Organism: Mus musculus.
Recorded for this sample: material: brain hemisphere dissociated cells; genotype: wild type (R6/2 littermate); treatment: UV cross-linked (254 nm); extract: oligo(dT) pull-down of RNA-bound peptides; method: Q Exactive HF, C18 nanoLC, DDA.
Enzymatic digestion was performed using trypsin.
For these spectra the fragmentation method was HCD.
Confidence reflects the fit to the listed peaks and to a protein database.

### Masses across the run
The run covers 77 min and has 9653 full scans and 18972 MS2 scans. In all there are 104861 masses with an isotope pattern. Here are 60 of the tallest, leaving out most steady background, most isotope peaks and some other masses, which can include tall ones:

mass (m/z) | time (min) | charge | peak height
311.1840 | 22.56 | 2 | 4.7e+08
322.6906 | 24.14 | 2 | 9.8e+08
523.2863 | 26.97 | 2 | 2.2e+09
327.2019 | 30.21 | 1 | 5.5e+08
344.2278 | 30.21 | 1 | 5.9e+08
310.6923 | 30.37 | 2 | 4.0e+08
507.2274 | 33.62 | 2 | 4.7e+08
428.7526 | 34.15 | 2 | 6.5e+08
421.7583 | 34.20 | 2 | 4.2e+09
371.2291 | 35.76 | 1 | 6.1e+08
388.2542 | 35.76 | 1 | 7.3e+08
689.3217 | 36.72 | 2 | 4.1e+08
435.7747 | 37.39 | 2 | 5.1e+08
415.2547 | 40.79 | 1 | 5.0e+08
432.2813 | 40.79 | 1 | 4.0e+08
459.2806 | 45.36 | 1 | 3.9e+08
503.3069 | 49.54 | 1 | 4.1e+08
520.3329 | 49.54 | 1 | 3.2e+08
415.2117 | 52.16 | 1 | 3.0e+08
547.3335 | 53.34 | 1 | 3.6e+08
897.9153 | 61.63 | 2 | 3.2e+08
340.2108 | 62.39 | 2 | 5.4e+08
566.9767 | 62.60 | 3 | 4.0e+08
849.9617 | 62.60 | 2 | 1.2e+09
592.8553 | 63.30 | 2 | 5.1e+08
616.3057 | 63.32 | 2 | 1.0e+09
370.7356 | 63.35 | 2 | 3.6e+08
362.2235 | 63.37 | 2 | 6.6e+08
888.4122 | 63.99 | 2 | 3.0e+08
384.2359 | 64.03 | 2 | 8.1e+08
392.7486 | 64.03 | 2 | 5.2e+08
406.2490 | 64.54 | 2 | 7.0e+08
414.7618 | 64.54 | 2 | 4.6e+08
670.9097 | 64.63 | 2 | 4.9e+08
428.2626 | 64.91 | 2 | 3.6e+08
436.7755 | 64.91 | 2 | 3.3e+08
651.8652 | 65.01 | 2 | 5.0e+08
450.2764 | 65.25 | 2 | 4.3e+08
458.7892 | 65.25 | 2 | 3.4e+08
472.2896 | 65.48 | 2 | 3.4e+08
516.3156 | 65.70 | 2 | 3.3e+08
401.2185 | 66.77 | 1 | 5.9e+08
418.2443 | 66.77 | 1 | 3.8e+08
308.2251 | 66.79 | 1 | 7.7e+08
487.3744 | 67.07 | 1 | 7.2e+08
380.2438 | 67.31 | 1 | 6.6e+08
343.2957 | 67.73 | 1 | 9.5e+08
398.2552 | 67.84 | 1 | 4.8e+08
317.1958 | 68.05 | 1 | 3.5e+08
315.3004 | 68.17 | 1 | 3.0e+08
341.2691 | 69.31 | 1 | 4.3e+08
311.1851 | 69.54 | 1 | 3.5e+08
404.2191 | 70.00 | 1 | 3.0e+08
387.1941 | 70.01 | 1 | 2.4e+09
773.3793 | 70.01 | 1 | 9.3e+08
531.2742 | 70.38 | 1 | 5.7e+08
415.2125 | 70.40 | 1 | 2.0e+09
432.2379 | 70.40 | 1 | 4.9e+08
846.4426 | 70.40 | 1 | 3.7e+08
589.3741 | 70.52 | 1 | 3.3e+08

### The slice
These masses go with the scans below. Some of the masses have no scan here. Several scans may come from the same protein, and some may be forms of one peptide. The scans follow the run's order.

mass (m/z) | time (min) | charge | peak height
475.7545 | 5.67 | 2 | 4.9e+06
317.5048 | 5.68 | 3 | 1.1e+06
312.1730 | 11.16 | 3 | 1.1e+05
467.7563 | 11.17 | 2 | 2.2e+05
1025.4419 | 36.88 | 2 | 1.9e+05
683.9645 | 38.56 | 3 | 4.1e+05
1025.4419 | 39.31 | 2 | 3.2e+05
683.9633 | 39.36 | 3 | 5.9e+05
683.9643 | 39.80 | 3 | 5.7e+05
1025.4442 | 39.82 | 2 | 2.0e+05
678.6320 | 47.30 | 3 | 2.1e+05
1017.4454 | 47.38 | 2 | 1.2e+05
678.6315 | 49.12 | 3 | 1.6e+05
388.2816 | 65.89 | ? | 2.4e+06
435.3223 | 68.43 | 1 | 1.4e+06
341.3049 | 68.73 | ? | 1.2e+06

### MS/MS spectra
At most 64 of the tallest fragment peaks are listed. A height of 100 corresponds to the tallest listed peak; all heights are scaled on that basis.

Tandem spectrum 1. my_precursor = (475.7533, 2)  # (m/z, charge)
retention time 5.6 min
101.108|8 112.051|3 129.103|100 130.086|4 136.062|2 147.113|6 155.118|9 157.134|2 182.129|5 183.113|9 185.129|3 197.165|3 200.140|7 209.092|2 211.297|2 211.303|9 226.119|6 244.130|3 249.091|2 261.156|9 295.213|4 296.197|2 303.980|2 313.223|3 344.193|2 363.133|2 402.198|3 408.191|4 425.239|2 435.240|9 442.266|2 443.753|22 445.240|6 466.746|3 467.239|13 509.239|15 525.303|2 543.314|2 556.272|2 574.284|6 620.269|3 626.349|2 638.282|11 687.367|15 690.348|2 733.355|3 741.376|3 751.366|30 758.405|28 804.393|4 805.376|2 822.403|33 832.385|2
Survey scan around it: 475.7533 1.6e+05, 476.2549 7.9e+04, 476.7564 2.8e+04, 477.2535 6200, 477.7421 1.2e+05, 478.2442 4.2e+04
Ion assignments:
y1 +K	147.113
y2 +N	261.156
y3 +M[Oxidation]	408.191
y4 +T	509.239
y5 +E	638.282
y6 +L	751.366
y7 +A	822.403
b2 +KA	200.140
b3 +L	313.223
b4 +E	442.266
b5 +T	543.314
b6 +M[Oxidation]	690.348
b7 +N	804.393
y1-18	129.103
y1-17	130.086
y2-17	244.130
y3-64	344.193
y4-64	445.240
y5-64	574.284
y5-18	620.269
y6-64	687.367
y6-18	733.355
y7-64	758.405
y7-17	805.376
b2-18	182.129
b2-17	183.113
b3-18	295.213
b3-17	296.197
b4-17	425.239
b5-18	525.303
b6-64	626.349
a1	101.108
parent-64^2+	443.753
parent-18^2+	466.746
parent-17^2+	467.239
int(AL-28)	157.134
int(AL)	185.129
int(TM[Oxidation])	249.091
int(TM[Oxidation]N)	363.133
Match: KALETM[Oxidation]NK, 99%
Source protein: Myelin expression factor 2 (Myef2, Q8C854)

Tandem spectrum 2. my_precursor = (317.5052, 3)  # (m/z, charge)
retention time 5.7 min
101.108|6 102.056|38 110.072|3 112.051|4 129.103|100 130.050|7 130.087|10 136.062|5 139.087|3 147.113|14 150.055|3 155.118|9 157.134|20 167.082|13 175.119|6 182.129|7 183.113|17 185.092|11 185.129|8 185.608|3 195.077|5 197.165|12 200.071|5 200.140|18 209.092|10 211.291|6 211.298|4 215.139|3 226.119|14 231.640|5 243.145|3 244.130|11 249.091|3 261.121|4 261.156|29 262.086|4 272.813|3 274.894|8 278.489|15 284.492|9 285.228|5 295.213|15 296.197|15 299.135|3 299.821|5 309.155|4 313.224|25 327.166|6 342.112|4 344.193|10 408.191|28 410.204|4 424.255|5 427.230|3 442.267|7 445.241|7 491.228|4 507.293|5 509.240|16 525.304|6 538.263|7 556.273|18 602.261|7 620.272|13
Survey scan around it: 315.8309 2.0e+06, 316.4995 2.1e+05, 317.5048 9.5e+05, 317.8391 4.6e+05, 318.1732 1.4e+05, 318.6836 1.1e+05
The same neutral mass as scan 1, in a different charge state and at about the same time. Shared peaks include scan 1's b2, b3, b4, y1, y2, y3 and y4.
Ion assignments:
y1 +K	147.113
y2 +N	261.156
y3 +M[Oxidation]	408.191
y4 +T	509.240
b2 +KA	200.140
b3 +L	313.224
b4 +E	442.267
y1-18	129.103
y1-17	130.087
y2-18	243.145
y2-17	244.130
y3-64	344.193
y4-64	445.241
y4-18	491.228
y5-18	620.272
b2-18	182.129
b2-17	183.113
b3-18	295.213
b3-17	296.197
b4-18	424.255
b5-18	525.304
a1	101.108
a3	285.228
imm(E)	102.056
Match: KALETM[Oxidation]NK, 99%
Source protein: Myelin expression factor 2 (Myef2, Q8C854)

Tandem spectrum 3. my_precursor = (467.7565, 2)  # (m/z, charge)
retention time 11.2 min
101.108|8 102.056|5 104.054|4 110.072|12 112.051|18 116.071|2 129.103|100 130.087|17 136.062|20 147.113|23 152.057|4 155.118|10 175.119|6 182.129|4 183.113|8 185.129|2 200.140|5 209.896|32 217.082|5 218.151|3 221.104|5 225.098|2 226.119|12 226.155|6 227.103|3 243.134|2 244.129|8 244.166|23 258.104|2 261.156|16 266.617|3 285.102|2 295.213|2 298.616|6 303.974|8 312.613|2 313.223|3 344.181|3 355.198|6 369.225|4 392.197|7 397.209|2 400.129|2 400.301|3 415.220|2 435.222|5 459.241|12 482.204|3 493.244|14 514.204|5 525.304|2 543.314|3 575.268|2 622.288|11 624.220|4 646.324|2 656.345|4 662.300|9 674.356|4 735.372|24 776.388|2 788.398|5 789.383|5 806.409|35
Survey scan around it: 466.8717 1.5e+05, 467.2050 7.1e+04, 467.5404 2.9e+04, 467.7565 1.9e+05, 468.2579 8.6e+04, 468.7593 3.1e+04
Against scan 1, this peptide measures about 15.99 Da lighter. Recurring here: scan 1's b2, b3, b5, y1 and y2. Shifted by that mass: that scan's b6 to 674.356, b7 to 788.398, y3 to 392.197, y4 to 493.244, y5 to 622.288.
Ion assignments:
y1 +K	147.113
y2 +N	261.156
y3 +M	392.197
y4 +T	493.244
y5 +E	622.288
y6 +L	735.372
y7 +A	806.409
b2 +KA	200.140
b3 +L	313.223
b5 +ET	543.314
b6 +M	674.356
b7 +N	788.398
y1-18	129.103
y1-17	130.087
y2-17	244.129
y7-17	789.383
b2-18	182.129
b2-17	183.113
b3-18	295.213
b5-18	525.304
b6-18	656.345
a1	101.108
parent-17^2+	459.241
int(LET)	344.181
int(ALET)	415.220
imm(E)	102.056
imm(M)	104.054
Match: KALETMNK, 99%
Source protein: Myelin expression factor 2 (Myef2, Q8C854)
Likely interfering peptide: M[Oxidation]HDSHLSSDEPK, 3+, precursor 466.87. Ions: y2 244.166, b2 285.102, b3 400.129, y5 575.268, b5 624.220, y6 662.300

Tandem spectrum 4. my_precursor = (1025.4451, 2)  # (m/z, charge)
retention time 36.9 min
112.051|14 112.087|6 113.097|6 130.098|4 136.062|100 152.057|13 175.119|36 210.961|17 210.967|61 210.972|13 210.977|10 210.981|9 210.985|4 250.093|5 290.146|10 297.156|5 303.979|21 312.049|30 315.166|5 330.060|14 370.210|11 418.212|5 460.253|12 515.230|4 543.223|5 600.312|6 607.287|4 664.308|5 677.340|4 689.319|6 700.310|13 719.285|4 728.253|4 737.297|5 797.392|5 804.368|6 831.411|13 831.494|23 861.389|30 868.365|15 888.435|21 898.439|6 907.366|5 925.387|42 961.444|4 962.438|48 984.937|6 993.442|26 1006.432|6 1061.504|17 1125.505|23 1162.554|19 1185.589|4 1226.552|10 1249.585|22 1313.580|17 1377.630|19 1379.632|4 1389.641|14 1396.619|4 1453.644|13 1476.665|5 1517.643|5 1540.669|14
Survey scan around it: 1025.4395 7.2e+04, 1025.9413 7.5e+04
Ion assignments:
y1 +R	175.119
y2 +D	290.146
y4 +GL	460.253
y8	868.365
y12	1226.552
y13 +S	1313.580
y15 +GM[Oxidation]	1517.643
b4	315.166
b8	737.297
y14-64	1396.619
y15-64	1453.644
y16-64	1540.669
b4-18	297.156
b6-18	515.230
b8-18	719.285
b10-18	907.366
b11-18	1006.432
parent-64^2+	993.442
imm(R-17)	112.087
Match: LGGSMSGM[Oxidation]STVTGGMGM[Dioxidation]GLDR, 45%; else LGGSMSGM[Oxidation]STVTGGM[Dioxidation]GMGLDR, 45%
Source protein: a variant or close relative of Myelin expression factor 2 (Myef2, Q8C854)

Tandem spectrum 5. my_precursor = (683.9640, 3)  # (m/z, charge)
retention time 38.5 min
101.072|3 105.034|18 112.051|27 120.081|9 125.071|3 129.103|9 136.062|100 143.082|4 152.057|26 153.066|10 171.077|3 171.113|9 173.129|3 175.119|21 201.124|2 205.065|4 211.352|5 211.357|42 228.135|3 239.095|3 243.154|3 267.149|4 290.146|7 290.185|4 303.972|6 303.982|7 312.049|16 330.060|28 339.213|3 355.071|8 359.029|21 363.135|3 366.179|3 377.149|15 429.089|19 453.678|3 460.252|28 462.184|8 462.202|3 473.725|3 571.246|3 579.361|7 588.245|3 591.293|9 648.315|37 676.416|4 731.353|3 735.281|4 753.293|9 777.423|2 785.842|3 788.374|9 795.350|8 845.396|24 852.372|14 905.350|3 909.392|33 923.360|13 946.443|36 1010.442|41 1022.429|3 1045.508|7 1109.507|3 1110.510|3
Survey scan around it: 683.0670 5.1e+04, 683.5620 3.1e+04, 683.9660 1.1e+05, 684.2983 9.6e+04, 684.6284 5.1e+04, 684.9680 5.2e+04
Ion assignments:
y1 +R	175.119
y2 +D	290.146
y4 +GL	460.252
y5 +M	591.293
y6 +G	648.315
y7 +M[Oxidation]	795.350
y8 +G	852.372
y9 +G	909.392
y10 +T	1010.442
y11 +V	1109.507
b2 +LG	171.113
b3 +G	228.135
b8	753.293
y7-64	731.353
y8-64	788.374
y9-64	845.396
y10-64	946.443
y11-64	1045.508
b8-18	735.281
b10-18	923.360
b11-18	1022.429
int(GSMS)	363.135
y11 iso1	1110.510
Match: LGGSMSGM[Dioxidation]STVTGGM[Oxidation]GMGLDR, 50%; else LGGSM[Dioxidation]SGMSTVTGGM[Oxidation]GMGLDR, 40%
Source protein: a variant or close relative of Myelin expression factor 2 (Myef2, Q8C854)

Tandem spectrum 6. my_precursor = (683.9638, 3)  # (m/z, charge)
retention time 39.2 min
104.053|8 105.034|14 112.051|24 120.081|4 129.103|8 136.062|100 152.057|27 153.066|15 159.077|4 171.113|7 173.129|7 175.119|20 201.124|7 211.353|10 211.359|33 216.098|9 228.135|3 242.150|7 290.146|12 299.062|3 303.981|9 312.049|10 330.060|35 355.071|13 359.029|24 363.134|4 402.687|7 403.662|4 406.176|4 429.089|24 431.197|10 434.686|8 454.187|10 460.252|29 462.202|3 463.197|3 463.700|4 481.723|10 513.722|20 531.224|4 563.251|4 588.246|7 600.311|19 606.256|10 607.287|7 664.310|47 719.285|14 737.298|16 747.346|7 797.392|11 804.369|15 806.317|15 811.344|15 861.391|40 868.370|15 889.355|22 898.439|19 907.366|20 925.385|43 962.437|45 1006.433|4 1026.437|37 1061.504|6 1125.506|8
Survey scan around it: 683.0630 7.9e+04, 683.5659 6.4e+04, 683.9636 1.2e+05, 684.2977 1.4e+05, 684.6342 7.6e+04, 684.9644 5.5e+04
Ion assignments:
y1 +R	175.119
y2 +D	290.146
y4 +GL	460.252
y7 +M[Dioxidation]GM	811.344
y7^2+	406.176
y8 +G	868.370
y8^2+	434.686
y9^2+ +G	463.197
y10 +T	1026.437
y10^2+	513.722
y11^2+ +V	563.251
b2 +LG	171.113
b3 +G	228.135
b5 +SM[Oxidation]	462.202
b7 +SG	606.256
b8 +M	737.298
b10 +ST	925.385
b6-18	531.224
b7-18	588.246
b8-18	719.285
b9-18	806.317
b10-18	907.366
b11-18	1006.433
int(TGG)	216.098
int(SGMS)	363.134
imm(M)	104.053
y9^2+ iso1	463.700
Match: LGGSM[Oxidation]SGMSTVTGGM[Dioxidation]GMGLDR, 60%; else LGGSM[Oxidation]SGMSTVTGGMGM[Dioxidation]GLDR, 30%
Source protein: a variant or close relative of Myelin expression factor 2 (Myef2, Q8C854)

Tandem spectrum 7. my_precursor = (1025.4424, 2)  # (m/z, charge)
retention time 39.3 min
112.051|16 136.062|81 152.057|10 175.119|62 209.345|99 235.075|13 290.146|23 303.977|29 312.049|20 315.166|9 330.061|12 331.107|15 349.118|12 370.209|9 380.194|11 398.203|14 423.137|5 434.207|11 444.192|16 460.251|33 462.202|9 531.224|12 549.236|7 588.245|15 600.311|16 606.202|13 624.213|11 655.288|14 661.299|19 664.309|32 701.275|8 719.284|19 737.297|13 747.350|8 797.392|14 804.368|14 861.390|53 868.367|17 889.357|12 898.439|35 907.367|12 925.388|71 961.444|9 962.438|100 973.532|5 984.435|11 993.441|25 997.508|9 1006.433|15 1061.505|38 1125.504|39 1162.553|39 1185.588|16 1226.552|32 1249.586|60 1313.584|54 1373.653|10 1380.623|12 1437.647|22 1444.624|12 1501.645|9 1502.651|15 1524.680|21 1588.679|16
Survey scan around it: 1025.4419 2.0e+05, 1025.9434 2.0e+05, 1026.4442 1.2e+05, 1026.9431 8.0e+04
Ion assignments:
y1 +R	175.119
y2 +D	290.146
y4 +GL	460.251
y8	868.367
y12	1226.552
y13 +S	1313.584
y14 +M	1444.624
y15 +G	1501.645
y16 +S	1588.679
b4	315.166
b5 +M[Oxidation]	462.202
b6 +S	549.236
b8 +GM	737.297
b12	1125.504
b5-64	398.203
b5-18	444.192
b6-18	531.224
b7-18	588.245
b8-18	719.284
b10-18	907.367
b11-18	1006.433
a5	434.207
parent-64^2+	993.441
int(GGSM[Oxidation])	349.118
int(M[Oxidation]SGM)	423.137
y15 iso1	1502.651
Match: LGGSM[Oxidation]SGMSTVTGGM[Dioxidation]GMGLDR, 50%; else LGGSM[Oxidation]SGMSTVTGGMGM[Dioxidation]GLDR, 40%
Source protein: a variant or close relative of Myelin expression factor 2 (Myef2, Q8C854)

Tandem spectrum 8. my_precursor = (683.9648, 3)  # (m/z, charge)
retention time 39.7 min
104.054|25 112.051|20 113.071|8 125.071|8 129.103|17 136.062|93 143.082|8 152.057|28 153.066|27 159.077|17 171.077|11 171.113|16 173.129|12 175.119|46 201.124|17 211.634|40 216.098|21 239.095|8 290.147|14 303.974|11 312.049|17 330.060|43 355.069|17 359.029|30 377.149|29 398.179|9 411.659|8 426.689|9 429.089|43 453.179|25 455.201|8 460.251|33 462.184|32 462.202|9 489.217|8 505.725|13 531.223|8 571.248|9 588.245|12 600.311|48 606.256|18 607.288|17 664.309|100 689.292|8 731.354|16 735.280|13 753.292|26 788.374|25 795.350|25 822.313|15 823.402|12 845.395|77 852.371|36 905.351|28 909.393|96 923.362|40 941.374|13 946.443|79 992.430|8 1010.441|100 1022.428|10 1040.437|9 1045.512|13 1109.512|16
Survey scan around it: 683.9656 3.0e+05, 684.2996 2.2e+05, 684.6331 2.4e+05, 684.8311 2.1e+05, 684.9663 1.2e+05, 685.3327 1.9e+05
Ion assignments:
y1 +R	175.119
y2 +D	290.147
y4 +GL	460.251
y5 +M[Oxidation]	607.288
y6 +G	664.309
y7 +M	795.350
y7^2+	398.179
y8 +G	852.371
y8^2+	426.689
y9 +G	909.393
y9^2+	455.201
y10 +T	1010.441
y10^2+	505.725
y11 +V	1109.512
b2 +LG	171.113
b8	753.292
b10 +ST	941.374
b11 +V	1040.437
y6-64	600.311
y7-64	731.354
y8-64	788.374
y9-64	845.395
y10-64	946.443
y10-18	992.430
y11-64	1045.512
b8-18	735.280
b9-18	822.313
b10-18	923.362
b11-18	1022.428
int(TG)	159.077
int(TV-28)	173.129
int(TV)	201.124
int(TGG)	216.098
imm(M)	104.054
Match: LGGSMSGM[Dioxidation]STVTGGMGM[Oxidation]GLDR, 50%; else LGGSM[Dioxidation]SGMSTVTGGMGM[Oxidation]GLDR, 40%; else another sequence or form, 10%
Source protein: a variant or close relative of Myelin expression factor 2 (Myef2, Q8C854)

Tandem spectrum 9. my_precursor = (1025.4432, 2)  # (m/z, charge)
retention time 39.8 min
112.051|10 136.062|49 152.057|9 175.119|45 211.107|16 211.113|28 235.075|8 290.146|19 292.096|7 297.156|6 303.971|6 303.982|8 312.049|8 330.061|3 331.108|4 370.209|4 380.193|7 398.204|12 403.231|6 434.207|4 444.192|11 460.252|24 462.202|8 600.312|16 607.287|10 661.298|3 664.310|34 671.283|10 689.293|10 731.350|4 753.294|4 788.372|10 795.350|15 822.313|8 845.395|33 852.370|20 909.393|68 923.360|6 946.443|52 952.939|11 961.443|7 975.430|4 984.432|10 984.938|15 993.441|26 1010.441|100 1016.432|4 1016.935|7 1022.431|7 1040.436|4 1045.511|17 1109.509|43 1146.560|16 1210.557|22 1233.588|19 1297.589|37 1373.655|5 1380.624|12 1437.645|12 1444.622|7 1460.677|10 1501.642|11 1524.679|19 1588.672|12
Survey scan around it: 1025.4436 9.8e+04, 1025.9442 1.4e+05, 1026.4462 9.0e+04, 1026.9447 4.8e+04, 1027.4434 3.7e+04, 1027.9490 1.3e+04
Ion assignments:
y1 +R	175.119
y2 +D	290.146
y3 +L	403.231
y4 +G	460.252
y5 +M[Oxidation]	607.287
y6 +G	664.310
y7 +M	795.350
y8 +G	852.370
y9 +G	909.393
y10 +T	1010.441
y11 +V	1109.509
y12 +T	1210.557
y13 +S	1297.589
b8	753.294
b11 +STV	1040.436
y6-64	600.312
y7-64	731.350
y8-64	788.372
y9-64	845.395
y10-64	946.443
y11-64	1045.511
y12-64	1146.560
y13-64	1233.588
b4-18	297.156
b9-18	822.313
b10-18	923.360
b11-18	1022.431
parent-64^2+	993.441
parent-18^2+	1016.432
parent-17^2+	1016.935
Match: LGGSMSGM[Dioxidation]STVTGGMGM[Oxidation]GLDR, 45%; else LGGSM[Dioxidation]SGMSTVTGGMGM[Oxidation]GLDR, 45%
Source protein: a variant or close relative of Myelin expression factor 2 (Myef2, Q8C854)

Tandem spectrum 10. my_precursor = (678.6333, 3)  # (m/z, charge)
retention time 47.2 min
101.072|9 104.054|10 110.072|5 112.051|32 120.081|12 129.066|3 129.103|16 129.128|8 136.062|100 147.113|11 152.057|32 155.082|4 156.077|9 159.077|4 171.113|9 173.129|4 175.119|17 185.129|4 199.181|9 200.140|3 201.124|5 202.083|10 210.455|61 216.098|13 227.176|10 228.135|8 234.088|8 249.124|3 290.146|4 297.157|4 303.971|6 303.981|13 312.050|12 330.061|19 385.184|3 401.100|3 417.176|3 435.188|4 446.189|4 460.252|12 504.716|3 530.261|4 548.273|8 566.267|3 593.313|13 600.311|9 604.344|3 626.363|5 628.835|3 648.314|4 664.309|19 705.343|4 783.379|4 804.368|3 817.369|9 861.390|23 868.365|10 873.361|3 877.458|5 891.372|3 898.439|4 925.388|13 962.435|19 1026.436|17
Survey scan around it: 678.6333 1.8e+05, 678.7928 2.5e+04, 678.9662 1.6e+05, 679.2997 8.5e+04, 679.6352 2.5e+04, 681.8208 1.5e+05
Ion assignments:
y1 +R	175.119
y2 +D	290.146
y4 +GL	460.252
y6 +GM[Oxidation]	664.309
y8 +GM[Oxidation]	868.365
y9 +G	925.388
y10 +T	1026.436
b2 +LG	171.113
b3 +G	228.135
y6-64	600.311
y8-64	804.368
y9-64	861.390
y10-64	962.435
y10-18^2+	504.716
b4-18	297.157
b10-18	891.372
a3	200.140
imm(M)	104.054
Match: LGGSMSGMSTVTGGM[Oxidation]GM[Oxidation]GLDR, 90%
Source protein: a variant or close relative of Myelin expression factor 2 (Myef2, Q8C854)

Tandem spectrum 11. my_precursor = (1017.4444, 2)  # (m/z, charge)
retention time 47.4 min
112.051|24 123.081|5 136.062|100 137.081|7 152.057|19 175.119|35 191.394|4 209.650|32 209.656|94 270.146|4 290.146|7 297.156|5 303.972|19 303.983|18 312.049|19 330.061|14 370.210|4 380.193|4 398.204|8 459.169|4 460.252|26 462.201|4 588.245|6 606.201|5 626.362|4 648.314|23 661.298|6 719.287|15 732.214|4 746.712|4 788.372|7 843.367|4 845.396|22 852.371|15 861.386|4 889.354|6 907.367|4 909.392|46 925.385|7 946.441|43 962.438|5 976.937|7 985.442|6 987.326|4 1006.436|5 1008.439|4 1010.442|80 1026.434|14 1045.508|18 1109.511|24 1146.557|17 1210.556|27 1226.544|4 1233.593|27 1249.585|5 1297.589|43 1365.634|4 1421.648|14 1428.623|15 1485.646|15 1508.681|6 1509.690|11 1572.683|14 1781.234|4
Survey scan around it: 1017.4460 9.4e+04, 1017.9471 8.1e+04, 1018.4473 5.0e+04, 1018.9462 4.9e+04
Same neutral mass as scan 10, at another charge and at about the same time. A modification may sit on another residue here, which would move the fragments between the two sites. The peaks in common include scan 10's y1, y2 and y4.
Ion assignments:
y1 +R	175.119
y2 +D	290.146
y4 +GL	460.252
y6 +GM	648.314
y8 +GM[Oxidation]	852.371
y9 +G	909.392
y10 +T	1010.442
y11 +V	1109.511
y12 +T	1210.556
y13 +S	1297.589
y14 +M	1428.623
y15 +G	1485.646
y16 +S	1572.683
b5	462.201
b10	925.385
y8-64	788.372
y9-64	845.396
y10-64	946.441
y11-64	1045.508
y12-64	1146.557
y13-64	1233.593
y15-64	1421.648
y16-64	1508.681
b4-18	297.156
b5-64	398.204
b7-18	588.245
b8-18	719.287
b10-18	907.367
b11-18	1006.436
parent-64^2+	985.442
parent-18^2+	1008.439
Match: LGGSM[Oxidation]SGMSTVTGGM[Oxidation]GMGLDR, 98%
Source protein: a variant or close relative of Myelin expression factor 2 (Myef2, Q8C854)

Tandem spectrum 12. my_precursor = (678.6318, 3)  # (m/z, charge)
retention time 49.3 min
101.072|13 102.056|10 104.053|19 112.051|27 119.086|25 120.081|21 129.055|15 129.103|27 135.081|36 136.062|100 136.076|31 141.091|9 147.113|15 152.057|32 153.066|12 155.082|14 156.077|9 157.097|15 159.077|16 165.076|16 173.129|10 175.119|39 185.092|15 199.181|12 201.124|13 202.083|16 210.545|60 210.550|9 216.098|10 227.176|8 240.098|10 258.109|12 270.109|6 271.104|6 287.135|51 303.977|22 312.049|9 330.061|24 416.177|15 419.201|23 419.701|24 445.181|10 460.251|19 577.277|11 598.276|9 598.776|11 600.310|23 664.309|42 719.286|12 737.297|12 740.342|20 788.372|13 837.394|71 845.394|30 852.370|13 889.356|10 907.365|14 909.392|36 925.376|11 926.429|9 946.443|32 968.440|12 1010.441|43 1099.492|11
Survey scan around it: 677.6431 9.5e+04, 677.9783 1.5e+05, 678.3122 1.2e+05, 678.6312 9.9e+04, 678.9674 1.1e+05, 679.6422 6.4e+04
Same neutral mass as scan 11, at another charge, but 2 min later. A modification may sit on another residue here, which would move the fragments between the two sites. Recurring here: that scan's b10, y1, y4, y8, y9 and y10.
Ion assignments:
y1 +R	175.119
y4 +GLD	460.251
y6 +GM[Oxidation]	664.309
y8 +GM	852.370
y9 +G	909.392
y10 +T	1010.441
b8	737.297
b10 +ST	925.376
y6-64	600.310
y8-64	788.372
y9-64	845.394
y10-64	946.443
b8-18	719.286
b10-18	907.365
imm(M)	104.053
Match: LGGSM[Oxidation]SGMSTVTGGMGM[Oxidation]GLDR, 55%; else LGGSMSGM[Oxidation]STVTGGMGM[Oxidation]GLDR, 35%
Source protein: a variant or close relative of Myelin expression factor 2 (Myef2, Q8C854)
Likely interfering peptide: ASEQIYGSPSSSPYEC[Carbamidomethyl]LR, 3+, precursor 677.64. Ions: b2 159.077, b4 416.177, y4 577.277, y5 740.342, y6 837.394

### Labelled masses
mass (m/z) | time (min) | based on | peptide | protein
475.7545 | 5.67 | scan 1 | KALETM[Oxidation]NK | Myef2
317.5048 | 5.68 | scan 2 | KALETM[Oxidation]NK | Myef2
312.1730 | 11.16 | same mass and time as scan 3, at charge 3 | KALETMNK | Myef2
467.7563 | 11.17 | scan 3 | KALETMNK | Myef2
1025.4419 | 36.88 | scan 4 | LGGSMSGM[Oxidation]STVTGGMGM[Dioxidation]GLDR (site uncertain) | a variant or close relative of Myef2
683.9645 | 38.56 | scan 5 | LGGSMSGM[Dioxidation]STVTGGM[Oxidation]GMGLDR (site uncertain) | a variant or close relative of Myef2
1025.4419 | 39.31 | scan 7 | LGGSM[Oxidation]SGMSTVTGGM[Dioxidation]GMGLDR (site uncertain) | a variant or close relative of Myef2
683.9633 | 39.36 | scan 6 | LGGSM[Oxidation]SGMSTVTGGM[Dioxidation]GMGLDR (site uncertain) | a variant or close relative of Myef2
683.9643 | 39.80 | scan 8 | LGGSMSGM[Dioxidation]STVTGGMGM[Oxidation]GLDR (site uncertain) | a variant or close relative of Myef2
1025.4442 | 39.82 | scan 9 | LGGSMSGM[Dioxidation]STVTGGMGM[Oxidation]GLDR (site uncertain) | a variant or close relative of Myef2
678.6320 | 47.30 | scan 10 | LGGSMSGMSTVTGGM[Oxidation]GM[Oxidation]GLDR | a variant or close relative of Myef2
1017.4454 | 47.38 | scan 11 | LGGSM[Oxidation]SGMSTVTGGM[Oxidation]GMGLDR | a variant or close relative of Myef2
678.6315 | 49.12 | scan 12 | LGGSM[Oxidation]SGMSTVTGGMGM[Oxidation]GLDR (site uncertain) | a variant or close relative of Myef2
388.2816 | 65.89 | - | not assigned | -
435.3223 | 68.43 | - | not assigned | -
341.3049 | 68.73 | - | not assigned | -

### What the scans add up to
- Scans 1, 2, 3, 4, 5, 6, 7, 8, 9, 10, 11 and 12: 2 peptides of Myelin expression factor 2 (Myef2, Q8C854) or of its close relatives.